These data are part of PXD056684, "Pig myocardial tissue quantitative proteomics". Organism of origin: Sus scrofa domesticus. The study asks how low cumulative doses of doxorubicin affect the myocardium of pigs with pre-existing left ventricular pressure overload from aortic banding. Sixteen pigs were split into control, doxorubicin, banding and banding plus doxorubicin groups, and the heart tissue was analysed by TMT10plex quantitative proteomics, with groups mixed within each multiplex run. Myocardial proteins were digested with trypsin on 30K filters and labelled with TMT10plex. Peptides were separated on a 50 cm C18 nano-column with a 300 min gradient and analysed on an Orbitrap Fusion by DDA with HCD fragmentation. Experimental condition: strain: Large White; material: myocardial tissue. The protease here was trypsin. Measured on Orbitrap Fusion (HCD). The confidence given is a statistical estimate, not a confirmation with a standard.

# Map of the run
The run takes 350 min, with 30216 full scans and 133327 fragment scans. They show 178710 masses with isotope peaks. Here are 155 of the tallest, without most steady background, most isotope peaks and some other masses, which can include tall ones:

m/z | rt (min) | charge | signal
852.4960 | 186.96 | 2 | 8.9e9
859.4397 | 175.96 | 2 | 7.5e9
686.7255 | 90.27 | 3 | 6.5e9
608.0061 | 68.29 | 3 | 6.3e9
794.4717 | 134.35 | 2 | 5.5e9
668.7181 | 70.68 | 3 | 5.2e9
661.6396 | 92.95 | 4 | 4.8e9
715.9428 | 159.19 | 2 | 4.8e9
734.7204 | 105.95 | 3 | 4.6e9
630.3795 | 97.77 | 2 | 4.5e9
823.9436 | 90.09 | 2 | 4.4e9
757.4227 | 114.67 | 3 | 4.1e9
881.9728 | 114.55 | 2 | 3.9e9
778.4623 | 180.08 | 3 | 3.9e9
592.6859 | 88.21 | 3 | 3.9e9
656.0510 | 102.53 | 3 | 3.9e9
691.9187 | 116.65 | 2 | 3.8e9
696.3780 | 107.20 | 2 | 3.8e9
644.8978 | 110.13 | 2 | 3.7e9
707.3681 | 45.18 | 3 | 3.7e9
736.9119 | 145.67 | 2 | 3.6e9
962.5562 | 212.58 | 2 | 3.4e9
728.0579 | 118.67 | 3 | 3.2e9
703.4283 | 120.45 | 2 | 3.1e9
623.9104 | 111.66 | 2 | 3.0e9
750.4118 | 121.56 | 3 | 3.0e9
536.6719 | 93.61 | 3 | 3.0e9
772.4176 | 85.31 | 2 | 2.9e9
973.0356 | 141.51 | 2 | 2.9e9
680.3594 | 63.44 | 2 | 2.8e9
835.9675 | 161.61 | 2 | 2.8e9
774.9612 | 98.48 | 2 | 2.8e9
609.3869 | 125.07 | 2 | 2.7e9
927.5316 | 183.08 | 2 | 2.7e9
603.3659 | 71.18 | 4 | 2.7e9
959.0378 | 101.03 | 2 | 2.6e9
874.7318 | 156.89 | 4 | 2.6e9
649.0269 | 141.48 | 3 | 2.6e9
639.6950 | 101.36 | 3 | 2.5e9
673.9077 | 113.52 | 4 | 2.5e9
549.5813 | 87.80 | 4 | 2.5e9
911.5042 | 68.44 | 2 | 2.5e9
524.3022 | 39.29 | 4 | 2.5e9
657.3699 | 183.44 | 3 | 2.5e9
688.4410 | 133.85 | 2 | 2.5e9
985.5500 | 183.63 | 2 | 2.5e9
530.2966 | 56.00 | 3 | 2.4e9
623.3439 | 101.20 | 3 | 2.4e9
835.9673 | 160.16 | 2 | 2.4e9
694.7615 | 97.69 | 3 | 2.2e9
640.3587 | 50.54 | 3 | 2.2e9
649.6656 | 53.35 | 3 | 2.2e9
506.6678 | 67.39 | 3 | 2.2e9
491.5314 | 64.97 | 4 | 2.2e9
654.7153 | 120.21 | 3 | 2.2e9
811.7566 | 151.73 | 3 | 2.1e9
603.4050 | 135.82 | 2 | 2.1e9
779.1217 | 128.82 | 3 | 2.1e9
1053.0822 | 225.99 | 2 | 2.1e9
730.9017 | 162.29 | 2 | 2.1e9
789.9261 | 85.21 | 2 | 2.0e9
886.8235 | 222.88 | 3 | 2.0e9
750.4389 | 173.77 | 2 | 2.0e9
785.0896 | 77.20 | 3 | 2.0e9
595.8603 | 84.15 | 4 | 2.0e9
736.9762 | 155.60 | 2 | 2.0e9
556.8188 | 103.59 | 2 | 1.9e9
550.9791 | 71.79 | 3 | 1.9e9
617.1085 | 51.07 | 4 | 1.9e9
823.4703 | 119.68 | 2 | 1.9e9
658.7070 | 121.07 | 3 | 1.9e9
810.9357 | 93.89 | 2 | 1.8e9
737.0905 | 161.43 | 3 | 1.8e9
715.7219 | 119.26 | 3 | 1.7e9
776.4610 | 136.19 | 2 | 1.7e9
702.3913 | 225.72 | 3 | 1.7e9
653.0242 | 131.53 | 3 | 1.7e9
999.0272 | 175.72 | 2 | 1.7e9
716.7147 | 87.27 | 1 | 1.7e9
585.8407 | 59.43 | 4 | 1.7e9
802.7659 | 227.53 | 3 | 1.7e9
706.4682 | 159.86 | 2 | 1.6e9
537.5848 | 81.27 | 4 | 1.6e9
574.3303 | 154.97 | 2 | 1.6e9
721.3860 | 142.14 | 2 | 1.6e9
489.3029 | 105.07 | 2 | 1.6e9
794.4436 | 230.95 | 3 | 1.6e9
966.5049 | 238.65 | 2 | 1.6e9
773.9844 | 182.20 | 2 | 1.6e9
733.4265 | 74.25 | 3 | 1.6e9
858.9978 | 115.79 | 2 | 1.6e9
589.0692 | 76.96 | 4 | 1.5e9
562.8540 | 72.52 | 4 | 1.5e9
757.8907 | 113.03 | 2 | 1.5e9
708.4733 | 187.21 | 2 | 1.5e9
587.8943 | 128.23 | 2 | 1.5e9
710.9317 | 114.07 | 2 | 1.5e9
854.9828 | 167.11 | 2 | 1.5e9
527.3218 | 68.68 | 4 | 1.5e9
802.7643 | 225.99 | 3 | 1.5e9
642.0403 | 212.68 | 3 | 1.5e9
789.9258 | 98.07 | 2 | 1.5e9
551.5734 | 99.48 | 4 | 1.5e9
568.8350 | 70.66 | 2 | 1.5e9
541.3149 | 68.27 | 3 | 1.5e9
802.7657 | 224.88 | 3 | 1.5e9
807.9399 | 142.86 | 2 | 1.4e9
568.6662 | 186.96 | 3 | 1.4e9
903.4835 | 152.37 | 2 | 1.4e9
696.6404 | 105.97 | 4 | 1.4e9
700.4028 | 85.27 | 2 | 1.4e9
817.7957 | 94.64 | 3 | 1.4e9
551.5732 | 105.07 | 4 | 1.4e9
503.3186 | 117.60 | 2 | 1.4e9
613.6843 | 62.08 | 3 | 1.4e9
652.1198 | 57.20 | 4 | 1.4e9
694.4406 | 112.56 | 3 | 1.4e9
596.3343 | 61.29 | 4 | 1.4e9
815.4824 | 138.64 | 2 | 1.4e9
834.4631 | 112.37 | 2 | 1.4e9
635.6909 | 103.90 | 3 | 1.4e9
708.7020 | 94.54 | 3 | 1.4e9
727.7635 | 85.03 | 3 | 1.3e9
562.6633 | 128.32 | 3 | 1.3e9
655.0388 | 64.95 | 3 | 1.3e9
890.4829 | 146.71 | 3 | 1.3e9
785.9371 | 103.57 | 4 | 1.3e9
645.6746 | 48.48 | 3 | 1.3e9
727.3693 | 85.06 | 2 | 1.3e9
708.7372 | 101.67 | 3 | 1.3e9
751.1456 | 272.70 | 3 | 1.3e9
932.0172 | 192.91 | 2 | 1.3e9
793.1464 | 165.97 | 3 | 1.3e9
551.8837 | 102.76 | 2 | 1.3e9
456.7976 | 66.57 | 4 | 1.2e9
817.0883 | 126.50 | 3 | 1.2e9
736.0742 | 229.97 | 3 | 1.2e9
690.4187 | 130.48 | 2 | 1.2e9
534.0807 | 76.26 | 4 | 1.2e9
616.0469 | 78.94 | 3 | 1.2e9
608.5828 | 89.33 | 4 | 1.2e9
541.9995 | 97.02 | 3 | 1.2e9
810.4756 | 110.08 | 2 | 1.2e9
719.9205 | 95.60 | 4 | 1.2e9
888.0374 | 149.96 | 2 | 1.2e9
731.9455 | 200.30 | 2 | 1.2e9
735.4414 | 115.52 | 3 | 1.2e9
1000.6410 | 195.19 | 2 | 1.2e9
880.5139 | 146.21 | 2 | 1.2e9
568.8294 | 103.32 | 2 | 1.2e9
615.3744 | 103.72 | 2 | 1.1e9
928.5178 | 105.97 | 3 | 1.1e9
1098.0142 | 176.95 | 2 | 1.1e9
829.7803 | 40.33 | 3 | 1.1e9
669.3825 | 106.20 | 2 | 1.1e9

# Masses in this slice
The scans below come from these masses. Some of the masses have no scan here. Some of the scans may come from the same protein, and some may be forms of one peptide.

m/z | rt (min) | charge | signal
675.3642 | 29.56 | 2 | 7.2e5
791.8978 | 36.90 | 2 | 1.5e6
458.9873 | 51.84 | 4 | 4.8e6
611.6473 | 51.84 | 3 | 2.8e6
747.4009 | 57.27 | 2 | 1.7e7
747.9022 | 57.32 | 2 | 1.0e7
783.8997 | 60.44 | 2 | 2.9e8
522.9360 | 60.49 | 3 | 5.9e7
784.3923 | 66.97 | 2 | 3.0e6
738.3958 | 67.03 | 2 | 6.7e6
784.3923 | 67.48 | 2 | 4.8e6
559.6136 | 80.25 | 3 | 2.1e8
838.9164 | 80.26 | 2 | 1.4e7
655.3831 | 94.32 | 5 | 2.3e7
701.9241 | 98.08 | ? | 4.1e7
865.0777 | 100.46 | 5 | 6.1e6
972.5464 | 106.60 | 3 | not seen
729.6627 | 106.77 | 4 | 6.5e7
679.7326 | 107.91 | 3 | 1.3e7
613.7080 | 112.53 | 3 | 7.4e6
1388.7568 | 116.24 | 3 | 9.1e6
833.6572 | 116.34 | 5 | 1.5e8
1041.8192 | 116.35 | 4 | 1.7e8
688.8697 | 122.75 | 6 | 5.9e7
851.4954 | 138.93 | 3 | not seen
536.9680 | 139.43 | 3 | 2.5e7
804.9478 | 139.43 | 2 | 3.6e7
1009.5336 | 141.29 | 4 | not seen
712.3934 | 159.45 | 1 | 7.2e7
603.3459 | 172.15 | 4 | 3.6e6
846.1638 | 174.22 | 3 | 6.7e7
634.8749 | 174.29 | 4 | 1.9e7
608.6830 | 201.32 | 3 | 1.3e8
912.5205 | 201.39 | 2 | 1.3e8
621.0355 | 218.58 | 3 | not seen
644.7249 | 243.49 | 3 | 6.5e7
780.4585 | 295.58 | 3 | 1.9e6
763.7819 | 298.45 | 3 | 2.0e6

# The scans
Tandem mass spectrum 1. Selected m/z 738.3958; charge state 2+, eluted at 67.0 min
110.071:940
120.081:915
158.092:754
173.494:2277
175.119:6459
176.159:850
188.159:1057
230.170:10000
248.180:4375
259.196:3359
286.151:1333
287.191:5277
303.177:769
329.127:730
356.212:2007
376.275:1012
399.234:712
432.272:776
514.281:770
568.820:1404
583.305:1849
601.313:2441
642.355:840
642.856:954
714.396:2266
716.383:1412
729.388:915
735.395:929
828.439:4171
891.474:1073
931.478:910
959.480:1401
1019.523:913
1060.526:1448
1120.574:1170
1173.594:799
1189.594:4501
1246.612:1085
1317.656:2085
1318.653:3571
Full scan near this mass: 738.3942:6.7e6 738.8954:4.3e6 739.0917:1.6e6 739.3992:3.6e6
Peptide call: (tmt)-GS(-h2o)TGSLNMTLQR [90%]
Peak labels: 230.170: cleaved tag, 175.119: y1, 287.191: b1, 1189.594: y11, 828.439: b7, 259.196: a1, 601.313: b5, 714.396: b6, 356.212: b2, 583.305: b5-H2O, 1060.526: b9, 959.480: b8, 286.151: y2-NH3, 1120.574: y10, 729.388: p-H2O++, 1019.523: y9, 931.478: a8, 514.281: b4, 303.177: y2, 158.092: y1-NH3, 399.234: y3-NH3

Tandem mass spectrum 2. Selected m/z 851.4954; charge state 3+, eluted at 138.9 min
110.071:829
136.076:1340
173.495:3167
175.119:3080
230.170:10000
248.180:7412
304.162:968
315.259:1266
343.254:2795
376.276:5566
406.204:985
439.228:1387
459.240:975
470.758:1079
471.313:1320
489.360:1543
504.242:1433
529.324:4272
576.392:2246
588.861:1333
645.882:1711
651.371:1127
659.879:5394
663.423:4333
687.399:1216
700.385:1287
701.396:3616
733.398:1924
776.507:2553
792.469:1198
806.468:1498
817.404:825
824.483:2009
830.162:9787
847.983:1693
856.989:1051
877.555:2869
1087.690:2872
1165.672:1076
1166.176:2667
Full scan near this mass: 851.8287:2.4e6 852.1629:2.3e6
Peptide call: (tmt)-LQGGK(tmt)DFNM(ox)PLTISSLK(tmt) [99%]
Peak labels: 230.170: cleaved tag, 830.162: p-CH4SO+++, 376.276: y1, 659.879: b8++, 663.423: y4, 529.324: b6++, 1087.690: y8, 877.555: y6, 343.254: b1, 776.507: y5, 576.392: y3, 733.398: b9++, 489.360: y2, 471.313: b2, 315.259: a1, 651.371: b8-NH3++

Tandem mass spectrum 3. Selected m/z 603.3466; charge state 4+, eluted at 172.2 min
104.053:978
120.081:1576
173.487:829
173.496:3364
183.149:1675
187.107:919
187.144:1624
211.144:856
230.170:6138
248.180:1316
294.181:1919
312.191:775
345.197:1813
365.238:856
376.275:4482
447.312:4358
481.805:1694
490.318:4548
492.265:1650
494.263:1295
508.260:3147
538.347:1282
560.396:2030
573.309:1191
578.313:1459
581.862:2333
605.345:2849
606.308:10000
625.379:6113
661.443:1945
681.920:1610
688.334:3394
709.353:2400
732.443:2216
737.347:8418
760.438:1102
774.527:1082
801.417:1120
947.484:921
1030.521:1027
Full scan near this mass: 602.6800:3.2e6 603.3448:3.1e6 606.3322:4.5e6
Peptide call: (tmt)-DFNMPLTISSLK(tmt)DGGK(tmt) [99%]
Peak labels: 606.308: b3, 737.347: b4, 230.170: cleaved tag, 625.379: y8++, 490.318: y3, 376.275: y1, 605.345: y4, 709.353: a4, 581.862: y7++, 732.443: y10++, 294.181: int. PLT-H2O, 345.197: b1, 481.805: y5++, 183.149: int. PL-CO, 492.265: b2, 681.920: y9++, 120.081: imm F, 578.313: a3, 538.347: y6++, 1030.521: b7-H2O, 104.053: imm M, 947.484: b6, 211.144: int. PL, 312.191: int. PLT

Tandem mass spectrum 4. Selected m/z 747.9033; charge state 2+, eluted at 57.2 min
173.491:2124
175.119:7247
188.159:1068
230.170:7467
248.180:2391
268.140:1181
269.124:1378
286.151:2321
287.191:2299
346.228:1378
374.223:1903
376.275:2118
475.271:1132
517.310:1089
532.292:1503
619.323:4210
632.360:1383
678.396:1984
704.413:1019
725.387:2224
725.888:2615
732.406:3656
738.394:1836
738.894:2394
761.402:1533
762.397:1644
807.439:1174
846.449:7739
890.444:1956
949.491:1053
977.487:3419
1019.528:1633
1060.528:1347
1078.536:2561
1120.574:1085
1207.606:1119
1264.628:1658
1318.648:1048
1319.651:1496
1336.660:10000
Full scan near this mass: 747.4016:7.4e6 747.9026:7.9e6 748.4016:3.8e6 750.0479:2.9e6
Peptide call: (tmt)-GSTGSLNMTLQR via the M+1 peak [99%]
Peak labels: 846.449: b7, 230.170: cleaved tag, 175.119: y1, 619.323: b5, 732.406: b6, 977.487: b8, 1078.536: b9, 738.894: p-H2O++ M+1, 286.151: y2-NH3, 287.191: b1, 374.223: b2, 738.394: p-H2O++, 762.397: y6, 1019.528: y9, 532.292: b4, 346.228: a2, 1060.528: b9-H2O, 475.271: b3, 1207.606: y11, 517.310: y4, 1120.574: y10, 949.491: a8, 704.413: a6

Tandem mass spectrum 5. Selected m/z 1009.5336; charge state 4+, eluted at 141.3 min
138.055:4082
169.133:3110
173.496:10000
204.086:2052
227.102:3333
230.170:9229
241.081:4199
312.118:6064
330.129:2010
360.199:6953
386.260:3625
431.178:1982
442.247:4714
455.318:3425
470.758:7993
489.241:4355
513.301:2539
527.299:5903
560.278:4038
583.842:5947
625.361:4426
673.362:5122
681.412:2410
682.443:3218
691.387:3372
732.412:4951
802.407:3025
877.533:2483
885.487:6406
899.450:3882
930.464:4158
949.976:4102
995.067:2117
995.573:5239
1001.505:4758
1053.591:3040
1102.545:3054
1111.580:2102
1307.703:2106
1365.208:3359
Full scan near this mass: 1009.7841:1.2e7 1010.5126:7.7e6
Peptide call: (tmt)-ASATPK(succ)PEPVPVQK(tmt)PTVTSVC(cam)AETAQELAEGQR [40%]
Peak labels: 230.170: cleaved tag, 360.199: y3, 885.487: b6, 673.362: y6, 1001.505: y9, 489.241: y4, 930.464: y8, 560.278: y5, 682.443: int. PVQK(tmt), 1102.545: y10, 802.407: y7, 995.067: b14++, 1307.703: b10, 1111.580: b8

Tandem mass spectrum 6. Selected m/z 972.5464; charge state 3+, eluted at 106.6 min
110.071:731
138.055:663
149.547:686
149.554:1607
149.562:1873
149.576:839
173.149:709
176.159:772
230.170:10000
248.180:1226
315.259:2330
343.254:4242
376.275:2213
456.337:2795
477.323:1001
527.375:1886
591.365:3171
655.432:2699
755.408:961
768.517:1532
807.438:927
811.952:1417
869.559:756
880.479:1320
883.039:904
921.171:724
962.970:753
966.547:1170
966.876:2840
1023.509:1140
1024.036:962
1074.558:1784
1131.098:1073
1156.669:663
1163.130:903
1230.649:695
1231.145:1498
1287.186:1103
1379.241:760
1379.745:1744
Peptide call: (tmt)-ILAQITGTEHLK(tmt)ESETDNTK(tmt) [99%]
Peak labels: 230.170: cleaved tag, 343.254: b1, 591.365: y3, 966.876: p-NH3+++, 456.337: b2, 655.432: b4, 315.259: a1, 376.275: y1, 527.375: b3, 1074.558: y15++, 768.517: b5, 1231.145: y18++ M+1, 811.952: y10++, 880.479: y11++, 966.547: p-H2O+++, 1023.509: y7, 1287.186: y19++, 1131.098: y16++, 477.323: y2, 1024.036: y14++, 755.408: y9++, 807.438: y5, 1163.130: b17++, 869.559: b6, 110.071: imm H, 1230.649: y18++, 1156.669: b9

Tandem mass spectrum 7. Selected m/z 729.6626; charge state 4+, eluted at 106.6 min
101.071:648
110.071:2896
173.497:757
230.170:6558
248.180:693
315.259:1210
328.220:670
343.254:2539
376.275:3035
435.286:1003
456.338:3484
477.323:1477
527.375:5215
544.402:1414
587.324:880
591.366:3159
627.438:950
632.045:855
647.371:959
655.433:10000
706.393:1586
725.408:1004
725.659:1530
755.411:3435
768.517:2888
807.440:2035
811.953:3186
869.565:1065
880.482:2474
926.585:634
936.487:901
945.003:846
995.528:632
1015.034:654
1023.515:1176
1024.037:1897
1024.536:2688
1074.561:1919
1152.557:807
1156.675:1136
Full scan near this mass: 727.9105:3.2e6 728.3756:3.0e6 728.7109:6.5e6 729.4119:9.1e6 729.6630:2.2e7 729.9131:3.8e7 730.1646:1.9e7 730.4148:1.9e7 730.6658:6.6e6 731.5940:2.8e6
The same neutral mass as scan 6, at another charge and at about the same time. The peaks in common include that scan's y3, y5, y7, y9++, y10++, y11++, y14++ and y15++.
Peptide call: (tmt)-ILAQITGTEHLK(tmt)ESETDNTK(tmt) [99%]
Peak labels: 655.433: b4, 230.170: cleaved tag, 527.375: b3, 456.338: b2, 755.411: y9++, 811.953: y10++, 591.366: y3, 376.275: y1, 110.071: imm H, 768.517: b5, 1024.536: y14++ M+1, 343.254: b1, 880.482: y11++, 807.440: y5, 1074.561: y15++, 1024.037: y14++, 706.393: y4, 725.659: p-NH3++++ M+1, 477.323: y2, 315.259: a1, 1023.515: y7, 1156.675: b9, 869.565: b6, 725.408: p-NH3++++, 647.371: b10++, 627.438: a4, 936.487: y6, 587.324: y11+++, 945.003: y12++, 1152.557: y8, 1015.034: y14-H2O++, 101.071: imm Q, 926.585: b7, 995.528: y13++

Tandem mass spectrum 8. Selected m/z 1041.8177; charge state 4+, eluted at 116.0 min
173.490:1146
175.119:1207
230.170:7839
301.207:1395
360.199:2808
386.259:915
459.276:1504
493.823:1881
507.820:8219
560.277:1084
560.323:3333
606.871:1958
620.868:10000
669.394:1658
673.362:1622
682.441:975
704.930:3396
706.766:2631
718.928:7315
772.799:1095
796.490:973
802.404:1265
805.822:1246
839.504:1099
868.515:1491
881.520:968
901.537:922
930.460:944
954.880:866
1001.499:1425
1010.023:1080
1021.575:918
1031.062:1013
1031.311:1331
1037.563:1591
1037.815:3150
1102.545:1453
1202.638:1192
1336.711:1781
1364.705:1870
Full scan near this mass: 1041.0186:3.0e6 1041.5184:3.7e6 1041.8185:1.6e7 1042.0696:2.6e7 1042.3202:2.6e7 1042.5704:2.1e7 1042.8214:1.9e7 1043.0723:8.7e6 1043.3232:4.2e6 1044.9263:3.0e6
Peptide call: (tmt)-ASATPK(tmt)PEPVPVQK(tmt)PTVTSVC(cam)AETAQELAEGQR [99%]
Peak labels: 620.868: b8++, 507.820: b6++, 230.170: cleaved tag, 718.928: b10++, 560.323: b4, 1037.815: p-NH3++++ M+1, 360.199: y3, 706.766: b14+++, 1364.705: y23++, 669.394: b9++, 673.362: y6, 1037.563: p-NH3++++, 459.276: b3, 868.515: b19+++, 1102.545: y10, 1001.499: y9, 301.207: b1, 802.404: y7, 805.822: b17+++, 175.119: y1, 839.504: b18+++, 772.799: b16+++, 560.277: y5, 682.441: int. PVQK(tmt), 930.460: y8, 901.537: b20+++, 1021.575: b23+++, 954.880: b21+++

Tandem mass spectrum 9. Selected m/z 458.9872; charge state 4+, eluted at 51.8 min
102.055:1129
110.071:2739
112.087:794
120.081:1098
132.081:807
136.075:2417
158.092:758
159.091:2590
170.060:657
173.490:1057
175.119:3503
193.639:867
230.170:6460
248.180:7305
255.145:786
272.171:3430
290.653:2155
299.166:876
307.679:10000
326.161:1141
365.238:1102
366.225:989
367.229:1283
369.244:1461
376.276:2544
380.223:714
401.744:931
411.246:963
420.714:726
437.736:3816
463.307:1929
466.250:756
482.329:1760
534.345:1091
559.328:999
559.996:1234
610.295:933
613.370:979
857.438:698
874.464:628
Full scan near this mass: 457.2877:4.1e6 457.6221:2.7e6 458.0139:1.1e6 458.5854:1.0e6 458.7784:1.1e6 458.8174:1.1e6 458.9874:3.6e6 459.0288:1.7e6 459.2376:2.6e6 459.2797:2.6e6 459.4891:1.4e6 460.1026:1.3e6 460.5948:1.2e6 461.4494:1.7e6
Peptide call: (tmt)-RLMEDTEDWRPR [99%]
Peak labels: 307.679: y4++, 230.170: cleaved tag, 437.736: b5++, 175.119: y1, 272.171: y2, 159.091: imm W, 482.329: b2-NH3, 102.055: imm E, 613.370: b3-NH3, 411.246: y3-NH3, 610.295: b8++, 299.166: y4-NH3++, 193.639: b1++, 112.087: imm R-NH3, 255.145: y2-NH3, 158.092: y1-NH3, 380.223: b4++, 857.438: b5-NH3, 874.464: b5

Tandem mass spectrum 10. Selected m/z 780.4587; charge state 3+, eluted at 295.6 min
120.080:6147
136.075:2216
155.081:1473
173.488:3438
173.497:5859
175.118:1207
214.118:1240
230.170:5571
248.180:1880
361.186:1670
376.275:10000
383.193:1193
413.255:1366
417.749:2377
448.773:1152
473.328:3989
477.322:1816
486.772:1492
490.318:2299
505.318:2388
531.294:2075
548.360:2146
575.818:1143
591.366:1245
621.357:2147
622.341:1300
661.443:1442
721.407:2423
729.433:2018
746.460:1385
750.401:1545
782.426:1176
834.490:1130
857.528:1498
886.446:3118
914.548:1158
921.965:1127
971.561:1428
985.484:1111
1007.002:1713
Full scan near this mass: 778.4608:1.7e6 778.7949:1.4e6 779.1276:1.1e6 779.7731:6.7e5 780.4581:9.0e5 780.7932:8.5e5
Peptide call: (tmt)-YSAAVLSSAAATVSAVLATK(tmt) [90%]
Peak labels: 376.275: y1, 230.170: cleaved tag, 721.407: b5, 136.075: imm Y, 548.360: y3, 477.322: y2, 661.443: y4, 622.341: b4, 214.118: int. AAA, 834.490: b6

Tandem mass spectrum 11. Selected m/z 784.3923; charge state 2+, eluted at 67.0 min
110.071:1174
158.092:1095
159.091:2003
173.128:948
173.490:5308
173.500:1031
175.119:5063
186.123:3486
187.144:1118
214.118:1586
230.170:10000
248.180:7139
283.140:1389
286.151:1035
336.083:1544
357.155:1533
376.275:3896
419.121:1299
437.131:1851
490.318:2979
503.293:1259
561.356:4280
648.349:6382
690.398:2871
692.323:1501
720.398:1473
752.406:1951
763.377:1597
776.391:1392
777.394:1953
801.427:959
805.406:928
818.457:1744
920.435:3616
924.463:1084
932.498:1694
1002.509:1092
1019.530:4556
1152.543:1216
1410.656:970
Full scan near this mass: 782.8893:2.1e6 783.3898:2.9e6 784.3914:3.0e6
Peptide call: (tmt)-GC(cam)TGSLN(deam)MTLQR [90%]
Peak labels: 230.170: cleaved tag, 648.349: y5, 175.119: y1, 920.435: b7, 763.377: y6, 692.323: b5, 158.092: y1-NH3, 1002.509: y9-H2O, 286.151: y2-NH3, 805.406: b6

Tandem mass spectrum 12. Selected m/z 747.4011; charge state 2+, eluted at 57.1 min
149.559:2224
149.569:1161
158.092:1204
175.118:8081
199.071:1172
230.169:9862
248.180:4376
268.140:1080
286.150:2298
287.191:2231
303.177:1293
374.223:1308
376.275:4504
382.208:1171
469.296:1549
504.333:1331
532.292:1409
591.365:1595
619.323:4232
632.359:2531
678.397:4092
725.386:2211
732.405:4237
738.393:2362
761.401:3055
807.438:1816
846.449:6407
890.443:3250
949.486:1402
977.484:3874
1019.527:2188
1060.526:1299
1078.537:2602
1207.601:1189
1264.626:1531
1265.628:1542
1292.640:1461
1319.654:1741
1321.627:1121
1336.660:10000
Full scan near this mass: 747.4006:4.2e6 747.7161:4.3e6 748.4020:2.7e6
Relative to scan 1, the neutral mass is about 18.01 Da heavier. Shared peaks include that scan's b1, y1, y2 and y9. Shifted by that mass: scan 1's b2 to 374.223, b4 to 532.292, b5 to 619.323, b6 to 732.405, b7 to 846.449.
Peptide call: (tmt)-GSTGSLNMTLQR [99%]
Peak labels: 230.169: cleaved tag, 175.118: y1, 846.449: b7, 732.405: b6, 619.323: b5, 977.484: b8, 1078.537: b9, 738.393: p-H2O++, 286.150: y2-NH3, 287.191: b1, 1019.527: y9, 532.292: b4, 374.223: b2, 1060.526: b9-H2O, 303.177: y2, 158.092: y1-NH3, 1207.601: y11

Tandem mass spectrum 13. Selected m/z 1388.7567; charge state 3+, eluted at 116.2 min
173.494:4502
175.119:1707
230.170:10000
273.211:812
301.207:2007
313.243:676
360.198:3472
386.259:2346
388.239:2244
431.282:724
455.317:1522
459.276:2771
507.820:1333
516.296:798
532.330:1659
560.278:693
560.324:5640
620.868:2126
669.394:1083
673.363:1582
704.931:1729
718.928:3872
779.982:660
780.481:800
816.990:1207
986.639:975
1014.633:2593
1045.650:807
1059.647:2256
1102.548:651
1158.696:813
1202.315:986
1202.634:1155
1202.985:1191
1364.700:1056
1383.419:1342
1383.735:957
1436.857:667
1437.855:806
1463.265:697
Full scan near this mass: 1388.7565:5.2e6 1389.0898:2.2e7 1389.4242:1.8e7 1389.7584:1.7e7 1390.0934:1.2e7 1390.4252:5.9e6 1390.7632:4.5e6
Same neutral mass as scan 8, at another charge and at about the same time. Shared peaks include that scan's b9++, b10++, y1, y3, y5, y6, y10 and y23++.
Peptide call: (tmt)-ASATPK(tmt)PEPVPVQK(tmt)PTVTSVC(cam)AETAQELAEGQR [99%]
Peak labels: 230.170: cleaved tag, 560.324: b4, 718.928: b10++, 360.198: y3, 459.276: b3, 1014.633: b6, 1059.647: b14++, 388.239: b2, 620.868: b8++, 301.207: b1, 175.119: y1, 532.330: a4, 673.363: y6, 455.317: int. PK(tmt), 507.820: b6++, 816.990: b12++, 669.394: b9++, 1364.700: y23++, 986.639: a6, 1158.696: b16++, 273.211: a1, 1437.855: b10 M+1, 431.282: a3, 560.278: y5, 1436.857: b10, 1102.548: y10

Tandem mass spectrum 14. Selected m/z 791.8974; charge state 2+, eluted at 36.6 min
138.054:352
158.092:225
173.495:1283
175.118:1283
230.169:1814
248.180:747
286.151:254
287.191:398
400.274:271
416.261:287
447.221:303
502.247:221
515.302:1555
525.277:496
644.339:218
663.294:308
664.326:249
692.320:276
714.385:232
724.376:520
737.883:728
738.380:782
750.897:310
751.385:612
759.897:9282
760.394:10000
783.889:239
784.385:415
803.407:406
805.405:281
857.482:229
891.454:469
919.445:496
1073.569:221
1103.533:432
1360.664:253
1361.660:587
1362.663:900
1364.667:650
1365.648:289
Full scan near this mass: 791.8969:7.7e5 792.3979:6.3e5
Against scan 11, this peptide measures about 15.01 Da heavier. The peaks in common include that scan's b5, b6 and y1.
Peptide call: (tmt)-GC(cam)TGSLNM(ox)TLQR [90%]
Peak labels: 760.394: p-CH4SO++ M+1, 759.897: p-CH4SO++, 230.169: cleaved tag, 175.118: y1, 919.445: b7, 891.454: a7, 1103.533: b9-CH4SO, 287.191: b1, 447.221: b2, 416.261: y3, 805.405: b6, 692.320: b5, 286.151: y2-NH3, 664.326: a5, 714.385: y6-CH4SO, 158.092: y1-NH3

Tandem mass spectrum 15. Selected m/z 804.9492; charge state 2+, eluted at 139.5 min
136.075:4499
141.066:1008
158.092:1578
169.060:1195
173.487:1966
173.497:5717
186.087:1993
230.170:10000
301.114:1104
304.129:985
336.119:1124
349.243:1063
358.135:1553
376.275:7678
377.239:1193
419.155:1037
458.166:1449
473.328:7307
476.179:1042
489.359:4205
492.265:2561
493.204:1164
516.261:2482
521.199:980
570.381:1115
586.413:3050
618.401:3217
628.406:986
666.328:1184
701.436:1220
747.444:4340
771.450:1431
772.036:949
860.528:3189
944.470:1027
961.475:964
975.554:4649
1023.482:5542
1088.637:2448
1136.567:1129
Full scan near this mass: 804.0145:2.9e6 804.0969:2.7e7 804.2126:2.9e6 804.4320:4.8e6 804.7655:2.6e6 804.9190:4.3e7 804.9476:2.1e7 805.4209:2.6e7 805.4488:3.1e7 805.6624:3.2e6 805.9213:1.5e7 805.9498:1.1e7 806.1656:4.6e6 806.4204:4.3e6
Peptide call: (tmt)-FDSSLEDLPK(tmt) [99%]
Peak labels: 230.170: cleaved tag, 376.275: y1, 473.328: y2, 1023.482: b7, 586.413: y3, 492.265: b2, 701.436: y4, 377.239: b1, 666.328: b4, 1136.567: b8, 349.243: a1

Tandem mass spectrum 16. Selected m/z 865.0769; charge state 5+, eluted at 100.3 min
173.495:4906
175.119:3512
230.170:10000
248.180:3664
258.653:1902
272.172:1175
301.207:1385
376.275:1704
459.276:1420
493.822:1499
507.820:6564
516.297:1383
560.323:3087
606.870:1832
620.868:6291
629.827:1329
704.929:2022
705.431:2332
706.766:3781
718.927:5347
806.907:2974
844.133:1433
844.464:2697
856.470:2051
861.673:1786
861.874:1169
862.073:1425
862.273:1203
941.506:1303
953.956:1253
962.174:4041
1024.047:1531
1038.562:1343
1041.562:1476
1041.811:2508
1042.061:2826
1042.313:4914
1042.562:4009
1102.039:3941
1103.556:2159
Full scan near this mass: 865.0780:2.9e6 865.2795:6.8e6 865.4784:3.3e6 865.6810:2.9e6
Peptide call: (tmt)-ASATPK(tmt)PEPVPVQK(tmt)PTVTSVC(cam)AETAQELAEGQRR via the M+1 peak [90%]
Peak labels: 230.170: cleaved tag, 507.820: b6++, 620.868: b8++, 718.927: b10++, 962.174: y24+++, 1102.039: y20++, 706.766: b14+++, 175.119: y1, 560.323: b4, 258.653: y4++, 459.276: b3, 301.207: b1, 516.297: y4, 629.827: y11++

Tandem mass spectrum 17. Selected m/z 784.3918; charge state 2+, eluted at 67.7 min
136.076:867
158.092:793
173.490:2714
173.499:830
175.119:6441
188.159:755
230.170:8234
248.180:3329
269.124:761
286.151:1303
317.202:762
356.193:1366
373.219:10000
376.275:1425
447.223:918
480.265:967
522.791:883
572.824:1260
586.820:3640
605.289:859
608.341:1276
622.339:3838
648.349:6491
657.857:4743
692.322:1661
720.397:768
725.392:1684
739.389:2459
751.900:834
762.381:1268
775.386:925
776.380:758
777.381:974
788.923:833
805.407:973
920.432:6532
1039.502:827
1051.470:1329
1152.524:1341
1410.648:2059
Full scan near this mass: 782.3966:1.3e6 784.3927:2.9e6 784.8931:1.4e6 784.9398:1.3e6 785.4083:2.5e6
The same precursor as scan 11. Recurring here: that scan's b5, b6, b7, y1 and y5.
Peptide call: (tmt)-GC(cam)TGSLN(deam)MTLQR [99%]
Peak labels: 230.170: cleaved tag, 920.432: b7, 648.349: y5, 175.119: y1, 692.322: b5, 1152.524: b9, 1051.470: b8, 286.151: y2-NH3, 805.407: b6, 775.386: p-H2O++, 447.223: b2, 605.289: b4, 158.092: y1-NH3

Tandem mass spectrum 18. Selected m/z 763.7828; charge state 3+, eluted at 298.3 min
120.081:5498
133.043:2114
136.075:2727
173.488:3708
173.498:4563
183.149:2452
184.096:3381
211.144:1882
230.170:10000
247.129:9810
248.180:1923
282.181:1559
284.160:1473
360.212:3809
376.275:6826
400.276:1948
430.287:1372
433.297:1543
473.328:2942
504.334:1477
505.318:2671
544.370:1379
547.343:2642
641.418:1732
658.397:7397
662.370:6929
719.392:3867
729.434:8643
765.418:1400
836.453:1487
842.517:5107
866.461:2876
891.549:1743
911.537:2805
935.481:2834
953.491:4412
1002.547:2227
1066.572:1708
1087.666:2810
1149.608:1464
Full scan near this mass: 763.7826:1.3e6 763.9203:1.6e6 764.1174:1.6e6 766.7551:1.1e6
Peptide call: (tmt)-SLLDALC(cam)ISPVSK(tmt)PLAF [90%]
Peak labels: 230.170: cleaved tag, 729.434: b5, 658.397: b4, 120.081: imm F, 842.517: b6, 1087.666: y8, 1002.547: b7, 133.043: imm C(cam), 891.549: y6, 641.418: int. PVSK(tmt), 282.181: int. PLA, 284.160: int. SPV, 430.287: b2

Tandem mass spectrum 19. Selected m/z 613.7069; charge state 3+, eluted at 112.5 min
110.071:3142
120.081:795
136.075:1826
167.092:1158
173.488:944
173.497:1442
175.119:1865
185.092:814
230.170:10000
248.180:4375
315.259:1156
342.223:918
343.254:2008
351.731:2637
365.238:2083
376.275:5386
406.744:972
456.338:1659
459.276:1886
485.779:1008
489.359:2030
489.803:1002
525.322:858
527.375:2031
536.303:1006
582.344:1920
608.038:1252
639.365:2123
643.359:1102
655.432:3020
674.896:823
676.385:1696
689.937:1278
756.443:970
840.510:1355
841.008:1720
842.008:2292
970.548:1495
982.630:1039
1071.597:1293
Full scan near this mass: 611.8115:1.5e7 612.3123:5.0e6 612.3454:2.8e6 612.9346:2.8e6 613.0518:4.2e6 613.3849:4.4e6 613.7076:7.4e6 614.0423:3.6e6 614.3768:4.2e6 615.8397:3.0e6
Against scan 6, the neutral mass is about 1076.52 Da lighter. Shared peaks include scan 6's b1, b2, b3, b4 and y1. Shifted by that mass, divided by the ion's charge: that scan's y11++ to 342.223 (y3++ here), y14++ to 485.779 (y6++ here), y15++ to 536.303 (y7++ here).
Peptide call: (tmt)-ILAQITGTEH(cam)LK(tmt) [90%]
Peak labels: 230.170: cleaved tag, 376.275: y1, 110.071: imm H, 655.432: b4, 527.375: b3, 489.359: y2, 343.254: b1, 456.338: b2, 970.548: y6, 1071.597: y7, 608.038: p-NH3+++, 315.259: a1, 485.779: y6++, 536.303: y7++, 406.744: y4++, 342.223: y3++

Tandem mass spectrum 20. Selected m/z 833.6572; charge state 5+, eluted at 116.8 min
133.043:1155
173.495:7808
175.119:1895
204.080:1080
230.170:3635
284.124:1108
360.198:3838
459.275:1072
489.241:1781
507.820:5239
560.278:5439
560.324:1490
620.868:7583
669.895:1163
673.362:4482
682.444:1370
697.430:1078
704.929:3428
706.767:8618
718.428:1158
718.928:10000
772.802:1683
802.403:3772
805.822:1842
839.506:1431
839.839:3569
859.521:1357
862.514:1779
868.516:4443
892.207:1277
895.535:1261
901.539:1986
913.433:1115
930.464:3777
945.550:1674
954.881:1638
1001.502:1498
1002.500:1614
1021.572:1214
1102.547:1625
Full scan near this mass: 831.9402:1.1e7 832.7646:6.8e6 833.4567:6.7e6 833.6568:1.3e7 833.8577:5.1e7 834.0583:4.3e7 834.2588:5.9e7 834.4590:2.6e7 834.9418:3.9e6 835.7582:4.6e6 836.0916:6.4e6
The same neutral mass as scan 13, at another charge. The peaks in common include scan 13's b6++, b8++, b10++, y1, y3, y5, y6 and y10.
Peptide call: (tmt)-ASATPK(tmt)PEPVPVQK(tmt)PTVTSVC(cam)AETAQELAEGQR [99%]
Peak labels: 718.928: b10++, 706.767: b14+++, 620.868: b8++, 560.278: y5, 507.820: b6++, 673.362: y6, 868.516: b19+++, 360.198: y3, 930.464: y8, 802.403: y7, 230.170: cleaved tag, 839.839: b18+++ M+1, 901.539: b20+++, 175.119: y1, 805.822: b17+++, 489.241: y4, 772.802: b16+++, 954.881: b21+++, 1102.547: y10, 1002.500: y9 M+1, 1001.502: y9, 560.324: b4, 839.506: b18+++, 682.444: int. PVQK(tmt), 1021.572: b23+++, 133.043: imm C(cam), 913.433: y8-NH3, 459.275: b3

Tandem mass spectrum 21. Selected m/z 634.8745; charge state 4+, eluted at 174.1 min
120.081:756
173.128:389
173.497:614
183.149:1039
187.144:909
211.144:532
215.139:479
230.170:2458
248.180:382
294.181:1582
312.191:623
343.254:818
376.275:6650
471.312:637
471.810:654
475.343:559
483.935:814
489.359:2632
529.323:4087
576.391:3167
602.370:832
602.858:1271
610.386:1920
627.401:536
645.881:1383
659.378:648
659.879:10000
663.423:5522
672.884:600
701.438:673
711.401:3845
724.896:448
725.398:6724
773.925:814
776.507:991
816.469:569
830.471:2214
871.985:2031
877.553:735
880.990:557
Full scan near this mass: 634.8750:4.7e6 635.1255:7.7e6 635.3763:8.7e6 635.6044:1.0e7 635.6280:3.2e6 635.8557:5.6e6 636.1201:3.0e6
Compared with scan 2, the neutral mass is about 16.00 Da lighter. Shared peaks include that scan's b6++, b8++, y1, y2, y3, y4, y5 and y6. Moved by the same mass, divided by the ion's charge: that scan's b9++ to 725.398.
Peptide call: (tmt)-LQGGK(tmt)DFNMPLTISSLK(tmt) [99%]
Peak labels: 659.879: b8++, 725.398: b9++, 376.275: y1, 663.423: y4, 529.323: b6++, 576.391: y3, 489.359: y2, 230.170: cleaved tag, 830.471: b11++, 871.985: b12-H2O++, 294.181: int. PLT-H2O, 602.858: b7++, 183.149: int. PL-CO, 776.507: y5, 187.144: int. LT-CO, 343.254: b1, 773.925: b10++, 120.081: imm F, 877.553: y6, 471.810: b5++, 471.312: b2, 312.191: int. PLT, 880.990: b12++, 211.144: int. PL, 215.139: int. LT

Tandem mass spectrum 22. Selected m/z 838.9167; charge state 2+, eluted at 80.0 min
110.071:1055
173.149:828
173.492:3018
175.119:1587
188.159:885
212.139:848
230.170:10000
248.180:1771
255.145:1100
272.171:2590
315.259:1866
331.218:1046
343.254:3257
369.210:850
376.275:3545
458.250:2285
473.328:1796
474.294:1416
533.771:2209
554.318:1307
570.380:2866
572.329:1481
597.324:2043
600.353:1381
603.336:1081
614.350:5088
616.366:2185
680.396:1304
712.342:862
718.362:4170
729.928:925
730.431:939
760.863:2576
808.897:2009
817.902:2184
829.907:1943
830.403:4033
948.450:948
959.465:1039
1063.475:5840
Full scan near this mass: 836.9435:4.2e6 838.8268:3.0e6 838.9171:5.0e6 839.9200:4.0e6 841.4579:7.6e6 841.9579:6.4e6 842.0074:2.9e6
Against scan 9, the neutral mass is about 156.10 Da lighter. Recurring here: that scan's y1 and y2. Moved by the same mass: scan 9's b5 to 718.362 (b4 here).
Peptide call: (tmt)-LMEDTEDWRPR [99%]
Peak labels: 230.170: cleaved tag, 1063.475: b7, 614.350: y4, 718.362: b4, 830.403: p-NH3++, 343.254: b1, 272.171: y2, 597.324: y4-NH3, 829.907: p-H2O++, 315.259: a1, 175.119: y1, 474.294: b2, 255.145: y2-NH3, 603.336: b3, 959.465: y7, 948.450: b6

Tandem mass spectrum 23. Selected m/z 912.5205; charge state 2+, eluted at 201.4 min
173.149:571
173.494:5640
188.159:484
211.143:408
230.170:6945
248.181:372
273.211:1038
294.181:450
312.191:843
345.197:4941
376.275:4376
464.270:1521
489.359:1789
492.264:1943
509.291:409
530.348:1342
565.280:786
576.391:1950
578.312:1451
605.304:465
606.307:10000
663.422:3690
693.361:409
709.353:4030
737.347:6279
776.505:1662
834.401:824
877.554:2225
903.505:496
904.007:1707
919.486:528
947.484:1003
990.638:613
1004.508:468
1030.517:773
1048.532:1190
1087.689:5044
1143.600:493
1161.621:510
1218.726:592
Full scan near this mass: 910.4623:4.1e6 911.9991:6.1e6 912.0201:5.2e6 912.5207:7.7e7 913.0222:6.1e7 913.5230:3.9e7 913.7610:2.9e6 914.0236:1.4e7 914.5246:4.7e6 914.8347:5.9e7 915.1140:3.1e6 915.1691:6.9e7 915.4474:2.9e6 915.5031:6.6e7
Compared with scan 3, the neutral mass is about 586.33 Da lighter. Recurring here: that scan's b1, b2, b3, b4, b6 and y1.
Peptide call: (tmt)-DFNMPLTISSLK(tmt) [99%]
Peak labels: 606.307: b3, 230.170: cleaved tag, 737.347: b4, 1087.689: y8, 345.197: b1, 376.275: y1, 709.353: a4, 663.422: y4, 877.554: y6, 576.391: y3, 492.264: b2, 489.359: y2, 904.007: p-NH3++, 776.505: y5, 464.270: a2, 578.312: a3, 1048.532: b7, 947.484: b6, 312.191: int. PLT, 834.401: b5, 1030.517: b7-H2O, 990.638: y7, 1218.726: y9, 919.486: a6, 1161.621: b8, 1143.600: b8-H2O, 294.181: int. PLT-H2O, 211.143: int. PL

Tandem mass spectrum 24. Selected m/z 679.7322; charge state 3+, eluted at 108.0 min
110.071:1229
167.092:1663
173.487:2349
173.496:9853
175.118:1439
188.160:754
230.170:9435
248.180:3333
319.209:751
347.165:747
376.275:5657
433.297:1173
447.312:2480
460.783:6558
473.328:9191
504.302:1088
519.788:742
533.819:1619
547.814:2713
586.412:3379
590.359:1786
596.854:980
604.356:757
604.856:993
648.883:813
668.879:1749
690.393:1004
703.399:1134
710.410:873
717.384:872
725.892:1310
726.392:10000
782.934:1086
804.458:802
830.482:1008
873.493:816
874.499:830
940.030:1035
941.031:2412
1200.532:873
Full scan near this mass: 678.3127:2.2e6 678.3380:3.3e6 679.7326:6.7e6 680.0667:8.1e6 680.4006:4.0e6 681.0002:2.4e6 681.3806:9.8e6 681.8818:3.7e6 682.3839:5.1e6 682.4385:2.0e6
Relative to scan 15, this peptide measures about 428.29 Da heavier. Recurring here: that scan's y1, y2 and y3.
Peptide call: (tmt)-AK(tmt)FDSSLEDLPK(tmt) [99%]
Peak labels: 726.392: b9++, 230.170: cleaved tag, 473.328: y2, 460.783: b4++, 376.275: y1, 586.412: y3, 547.814: b6++, 668.879: b8++, 504.302: b5++, 782.934: b10++, 830.482: y5, 604.856: b7++ M+1, 717.384: b9-H2O++, 604.356: b7++

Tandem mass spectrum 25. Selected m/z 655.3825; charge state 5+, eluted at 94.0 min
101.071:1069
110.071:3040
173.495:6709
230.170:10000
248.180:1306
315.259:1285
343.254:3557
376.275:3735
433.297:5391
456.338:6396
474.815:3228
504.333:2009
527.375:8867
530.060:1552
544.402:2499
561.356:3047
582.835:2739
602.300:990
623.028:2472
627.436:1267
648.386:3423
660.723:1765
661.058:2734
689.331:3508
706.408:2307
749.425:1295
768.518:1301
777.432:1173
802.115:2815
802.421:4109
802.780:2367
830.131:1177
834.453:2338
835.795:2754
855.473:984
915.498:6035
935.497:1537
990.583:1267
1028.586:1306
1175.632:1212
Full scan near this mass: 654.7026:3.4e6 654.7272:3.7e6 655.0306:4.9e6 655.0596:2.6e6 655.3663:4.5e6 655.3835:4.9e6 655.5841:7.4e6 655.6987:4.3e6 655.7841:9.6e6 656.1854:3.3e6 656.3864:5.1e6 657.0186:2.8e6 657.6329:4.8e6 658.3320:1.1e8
Against scan 7, the neutral mass is about 357.25 Da heavier. Shared peaks include scan 7's b1, b2, b3, b5 and y1. Shifted by that mass, divided by the ion's charge: scan 7's y11+++ to 706.408 (y12+++ here).
Peptide call: (tmt)-ILAQITGTEHLK(tmt)ESETDNTK(tmt)K(tmt) [99%]
Peak labels: 230.170: cleaved tag, 527.375: b3, 456.338: b2, 376.275: y1, 343.254: b1, 474.815: y4++, 110.071: imm H, 802.115: y15+++, 835.795: y16+++, 661.058: b14+++ M+1, 623.028: y10+++, 706.408: y12+++, 660.723: b14+++, 768.518: b5, 749.425: y13+++, 315.259: a1, 990.583: b14++, 101.071: imm Q

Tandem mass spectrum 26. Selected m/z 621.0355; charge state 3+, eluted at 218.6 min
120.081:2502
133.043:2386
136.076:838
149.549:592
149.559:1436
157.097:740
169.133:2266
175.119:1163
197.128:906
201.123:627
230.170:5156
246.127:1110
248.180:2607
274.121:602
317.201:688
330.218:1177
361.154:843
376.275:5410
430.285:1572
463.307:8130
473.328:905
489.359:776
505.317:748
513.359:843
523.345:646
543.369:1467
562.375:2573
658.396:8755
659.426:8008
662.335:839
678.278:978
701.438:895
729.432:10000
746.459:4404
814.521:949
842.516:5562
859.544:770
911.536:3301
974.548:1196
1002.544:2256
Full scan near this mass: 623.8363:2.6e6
Compared with scan 18, this peptide measures about 428.24 Da lighter. The peaks in common include scan 18's b2, b4, b5, b6 and b7. Shifted by that mass: that scan's y6 to 463.307 (y2 here), y8 to 659.426 (y4 here).
Peptide call: (tmt)-SLLDALC(cam)ISPVSK(tmt) [99%]
Peak labels: 729.432: b5, 658.396: b4, 463.307: y2, 659.426: y4, 842.516: b6, 376.275: y1, 230.170: cleaved tag, 746.459: y5, 562.375: y3, 133.043: imm C(cam), 169.133: int. PV-CO, 1002.544: b7, 430.285: b2, 543.369: b3, 974.548: a7, 330.218: y4++, 246.127: int. LC(cam)-CO, 814.521: a6, 197.128: int. PV, 701.438: a5, 361.154: int. C(cam)IS, 859.544: y6, 317.201: b1, 201.123: int. IS, 274.121: int. LC(cam)

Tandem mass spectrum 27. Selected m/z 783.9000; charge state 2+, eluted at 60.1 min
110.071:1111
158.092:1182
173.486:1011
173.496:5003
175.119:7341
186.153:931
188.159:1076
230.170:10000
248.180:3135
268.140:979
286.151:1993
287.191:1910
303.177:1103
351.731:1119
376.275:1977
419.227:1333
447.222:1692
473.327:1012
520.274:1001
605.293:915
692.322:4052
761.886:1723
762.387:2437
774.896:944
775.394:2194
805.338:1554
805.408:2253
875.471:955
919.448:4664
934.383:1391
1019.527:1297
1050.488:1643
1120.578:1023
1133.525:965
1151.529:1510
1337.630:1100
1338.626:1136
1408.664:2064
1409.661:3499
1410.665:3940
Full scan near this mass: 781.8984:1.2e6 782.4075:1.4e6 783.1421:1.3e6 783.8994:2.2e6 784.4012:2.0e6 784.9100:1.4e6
Against scan 17, this peptide measures about 0.98 Da lighter. The peaks in common include scan 17's b2, b4, b5, b6 and y1. Shifted by that mass: that scan's b7 to 919.448, b8 to 1050.488, b9 to 1151.529.
Peptide call: (tmt)-GC(cam)TGSLNMTLQR [99%]
Peak labels: 230.170: cleaved tag, 175.119: y1, 919.448: b7, 692.322: b5, 762.387: y6, 805.408: b6, 286.151: y2-NH3, 287.191: b1, 447.222: b2, 1050.488: b8, 1151.529: b9, 419.227: a2, 1019.527: y9, 158.092: y1-NH3, 303.177: y2, 1120.578: y10, 520.274: a3, 1133.525: b9-H2O, 875.471: y7, 774.896: p-H2O++, 605.293: b4

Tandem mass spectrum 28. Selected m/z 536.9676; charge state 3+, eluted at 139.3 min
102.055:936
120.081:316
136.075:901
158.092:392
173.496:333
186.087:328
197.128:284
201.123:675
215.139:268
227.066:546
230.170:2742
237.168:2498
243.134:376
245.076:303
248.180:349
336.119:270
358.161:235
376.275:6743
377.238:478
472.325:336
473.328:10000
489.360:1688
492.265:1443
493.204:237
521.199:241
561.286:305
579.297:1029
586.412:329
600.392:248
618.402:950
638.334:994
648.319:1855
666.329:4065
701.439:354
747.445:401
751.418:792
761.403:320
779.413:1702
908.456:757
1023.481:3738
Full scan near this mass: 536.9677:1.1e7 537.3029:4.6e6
The same neutral mass as scan 15, at another charge and at about the same time. The peaks in common include scan 15's b1, b2, b4, b7, y1, y2, y3 and y4.
Peptide call: (tmt)-FDSSLEDLPK(tmt) [99%]
Peak labels: 473.328: y2, 376.275: y1, 666.329: b4, 1023.481: b7, 230.170: cleaved tag, 237.168: y2++, 648.319: b4-H2O, 779.413: b5, 492.265: b2, 579.297: b3, 638.334: a4, 102.055: imm E, 751.418: a5, 908.456: b6, 201.123: int. SL, 227.066: int. ED-H2O, 377.238: b1, 243.134: int. LE, 701.439: y4, 586.412: y3, 761.403: b5-H2O, 120.081: imm F, 561.286: b3-H2O, 245.076: int. ED, 215.139: int. LE-CO, 358.161: int. LED

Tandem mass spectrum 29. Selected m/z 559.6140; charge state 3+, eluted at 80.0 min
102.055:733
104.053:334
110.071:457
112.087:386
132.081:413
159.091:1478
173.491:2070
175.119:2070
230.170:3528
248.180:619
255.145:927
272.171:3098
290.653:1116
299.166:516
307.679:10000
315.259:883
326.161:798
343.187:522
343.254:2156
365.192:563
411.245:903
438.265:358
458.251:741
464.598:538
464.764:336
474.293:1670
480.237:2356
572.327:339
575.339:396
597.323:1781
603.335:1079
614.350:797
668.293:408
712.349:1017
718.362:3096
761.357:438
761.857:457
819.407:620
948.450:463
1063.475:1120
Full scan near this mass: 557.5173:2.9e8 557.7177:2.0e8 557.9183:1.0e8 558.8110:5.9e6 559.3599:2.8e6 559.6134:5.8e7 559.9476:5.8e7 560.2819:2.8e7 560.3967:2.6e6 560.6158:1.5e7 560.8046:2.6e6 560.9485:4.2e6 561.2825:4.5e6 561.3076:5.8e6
The same neutral mass as scan 22, at another charge and at about the same time. Shared peaks include scan 22's b2, b3, b4, b6, b7, y1, y2 and y4.
Peptide call: (tmt)-LMEDTEDWRPR [99%]
Peak labels: 307.679: y4++, 230.170: cleaved tag, 272.171: y2, 718.362: b4, 480.237: y7++, 343.254: b1, 175.119: y1, 597.323: y4-NH3, 474.293: b2, 159.091: imm W, 1063.475: b7, 603.335: b3, 712.349: y5-NH3, 255.145: y2-NH3, 411.245: y3-NH3, 315.259: a1, 614.350: y4, 102.055: imm E, 819.407: b5, 365.192: y5++, 343.187: int. WR, 299.166: y4-NH3++, 948.450: b6, 575.339: a3, 112.087: imm R-NH3, 104.053: imm M

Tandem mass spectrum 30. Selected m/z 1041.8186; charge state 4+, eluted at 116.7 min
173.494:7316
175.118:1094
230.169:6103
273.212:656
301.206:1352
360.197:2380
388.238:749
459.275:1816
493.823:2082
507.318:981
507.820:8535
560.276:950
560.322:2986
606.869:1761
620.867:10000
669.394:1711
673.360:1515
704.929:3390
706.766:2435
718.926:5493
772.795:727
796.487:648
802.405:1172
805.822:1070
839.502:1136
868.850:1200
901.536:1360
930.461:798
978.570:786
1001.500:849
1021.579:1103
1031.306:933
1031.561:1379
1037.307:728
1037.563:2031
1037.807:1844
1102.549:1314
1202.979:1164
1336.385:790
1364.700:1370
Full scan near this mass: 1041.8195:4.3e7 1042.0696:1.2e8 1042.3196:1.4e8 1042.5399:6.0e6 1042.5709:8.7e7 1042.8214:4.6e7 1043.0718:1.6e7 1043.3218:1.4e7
The same neutral mass as scan 13, in a different charge state and at about the same time. Shared peaks include that scan's b9++, b10++, y1, y3, y5, y6, y10 and y23++.
Peptide call: (tmt)-ASATPK(tmt)PEPVPVQK(tmt)PTVTSVC(cam)AETAQELAEGQR [99%]
Peak labels: 620.867: b8++, 507.820: b6++, 230.169: cleaved tag, 718.926: b10++, 560.322: b4, 706.766: b14+++, 360.197: y3, 1037.563: p-NH3++++, 1037.807: p-NH3++++ M+1, 459.275: b3, 669.394: b9++, 673.360: y6, 1364.700: y23++, 901.536: b20+++, 301.206: b1, 1102.549: y10, 802.405: y7, 839.502: b18+++, 1021.579: b23+++, 175.118: y1, 805.822: b17+++, 560.276: y5, 1001.500: y9, 930.461: y8, 388.238: b2, 1037.307: p-H2O++++, 772.795: b16+++, 273.212: a1

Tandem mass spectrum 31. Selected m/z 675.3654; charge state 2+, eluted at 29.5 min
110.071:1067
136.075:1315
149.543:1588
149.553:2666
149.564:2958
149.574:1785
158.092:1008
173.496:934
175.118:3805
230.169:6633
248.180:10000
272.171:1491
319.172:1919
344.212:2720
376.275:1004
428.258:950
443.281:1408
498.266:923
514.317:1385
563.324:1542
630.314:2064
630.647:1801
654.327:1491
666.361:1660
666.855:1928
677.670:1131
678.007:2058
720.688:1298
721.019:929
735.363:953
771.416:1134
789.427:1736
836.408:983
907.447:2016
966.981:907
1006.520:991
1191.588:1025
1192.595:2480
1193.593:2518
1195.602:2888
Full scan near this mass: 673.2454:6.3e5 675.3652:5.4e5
Peptide call: (tmt)-NVATSSLEGSR [99%]
Peak labels: 230.169: cleaved tag, 175.118: y1, 344.212: b1, 630.314: y6-H2O, 907.447: y9, 666.855: p-NH3++, 319.172: y3, 789.427: b6, 666.361: p-H2O++, 443.281: b2, 514.317: b3, 771.416: b6-H2O, 158.092: y1-NH3, 1006.520: y10, 836.408: y8, 735.363: y7

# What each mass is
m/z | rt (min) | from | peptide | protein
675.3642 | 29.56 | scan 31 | (tmt)-NVATSSLEGSR | PDLIM5
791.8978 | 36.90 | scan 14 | (tmt)-GC(cam)TGSLNM(ox)TLQR | PDLIM5
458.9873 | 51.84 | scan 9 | (tmt)-RLMEDTEDWRPR | PDLIM5
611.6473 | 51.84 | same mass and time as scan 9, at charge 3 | (tmt)-RLMEDTEDWRPR | PDLIM5
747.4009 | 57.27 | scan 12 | (tmt)-GSTGSLNMTLQR | a variant or close relative of PDLIM5
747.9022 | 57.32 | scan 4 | (tmt)-GSTGSLNMTLQR via the M+1 peak | a variant or close relative of PDLIM5
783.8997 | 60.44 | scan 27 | (tmt)-GC(cam)TGSLNMTLQR | PDLIM5
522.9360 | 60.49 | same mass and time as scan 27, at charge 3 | (tmt)-GC(cam)TGSLNMTLQR | PDLIM5
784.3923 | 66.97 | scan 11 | (tmt)-GC(cam)TGSLN(deam)MTLQR | PDLIM5
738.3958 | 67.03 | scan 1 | (tmt)-GS(-h2o)TGSLNMTLQR | a variant or close relative of PDLIM5
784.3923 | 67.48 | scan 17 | (tmt)-GC(cam)TGSLN(deam)MTLQR | PDLIM5
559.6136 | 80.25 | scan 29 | (tmt)-LMEDTEDWRPR | PDLIM5
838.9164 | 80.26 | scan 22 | (tmt)-LMEDTEDWRPR | PDLIM5
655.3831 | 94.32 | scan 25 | (tmt)-ILAQITGTEHLK(tmt)ESETDNTK(tmt)K(tmt) | PDLIM5
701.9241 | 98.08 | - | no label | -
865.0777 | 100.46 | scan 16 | (tmt)-ASATPK(tmt)PEPVPVQK(tmt)PTVTSVC(cam)AETAQELAEGQRR via the M+1 peak | PDLIM5
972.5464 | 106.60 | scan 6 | (tmt)-ILAQITGTEHLK(tmt)ESETDNTK(tmt) | PDLIM5
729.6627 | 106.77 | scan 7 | (tmt)-ILAQITGTEHLK(tmt)ESETDNTK(tmt) | PDLIM5
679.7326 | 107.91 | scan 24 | (tmt)-AK(tmt)FDSSLEDLPK(tmt) | PDLIM5
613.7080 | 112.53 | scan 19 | (tmt)-ILAQITGTEH(cam)LK(tmt) | PDLIM5
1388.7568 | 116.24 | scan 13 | (tmt)-ASATPK(tmt)PEPVPVQK(tmt)PTVTSVC(cam)AETAQELAEGQR | PDLIM5
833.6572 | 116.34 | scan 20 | (tmt)-ASATPK(tmt)PEPVPVQK(tmt)PTVTSVC(cam)AETAQELAEGQR | PDLIM5
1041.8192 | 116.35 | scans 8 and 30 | (tmt)-ASATPK(tmt)PEPVPVQK(tmt)PTVTSVC(cam)AETAQELAEGQR | PDLIM5
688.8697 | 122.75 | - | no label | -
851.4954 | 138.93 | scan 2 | (tmt)-LQGGK(tmt)DFNM(ox)PLTISSLK(tmt) | PDLIM5
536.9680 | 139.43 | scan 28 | (tmt)-FDSSLEDLPK(tmt) | PDLIM5
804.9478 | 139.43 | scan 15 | (tmt)-FDSSLEDLPK(tmt) | PDLIM5
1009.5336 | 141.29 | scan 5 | (tmt)-ASATPK(succ)PEPVPVQK(tmt)PTVTSVC(cam)AETAQELAEGQR (only a guess) | PDLIM5, if the peptide is right
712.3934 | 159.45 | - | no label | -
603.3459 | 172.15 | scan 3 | (tmt)-DFNMPLTISSLK(tmt)DGGK(tmt) | PDLIM5
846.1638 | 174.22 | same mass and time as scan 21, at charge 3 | (tmt)-LQGGK(tmt)DFNMPLTISSLK(tmt) | PDLIM5
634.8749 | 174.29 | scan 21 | (tmt)-LQGGK(tmt)DFNMPLTISSLK(tmt) | PDLIM5
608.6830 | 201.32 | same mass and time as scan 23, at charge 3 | (tmt)-DFNMPLTISSLK(tmt) | PDLIM5
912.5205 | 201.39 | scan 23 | (tmt)-DFNMPLTISSLK(tmt) | PDLIM5
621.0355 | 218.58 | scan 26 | (tmt)-SLLDALC(cam)ISPVSK(tmt) | PDLIM5
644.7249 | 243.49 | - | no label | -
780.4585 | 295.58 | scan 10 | (tmt)-YSAAVLSSAAATVSAVLATK(tmt) | PDLIM5
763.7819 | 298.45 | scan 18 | (tmt)-SLLDALC(cam)ISPVSK(tmt)PLAF | PDLIM5

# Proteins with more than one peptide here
- Scans 1, 2, 3, 4, 6, 7, 8, 9, 10, 11, 12, 13, 14, 15, 16, 17, 18, 19, 20, 21, 22, 23, 24, 25, 26, 27, 28, 29, 30 and 31: 18 peptides of PDZ and LIM domain 5 (PDLIM5, A0A8D1KNL1) or of its close relatives. Scan 5 may belong here too.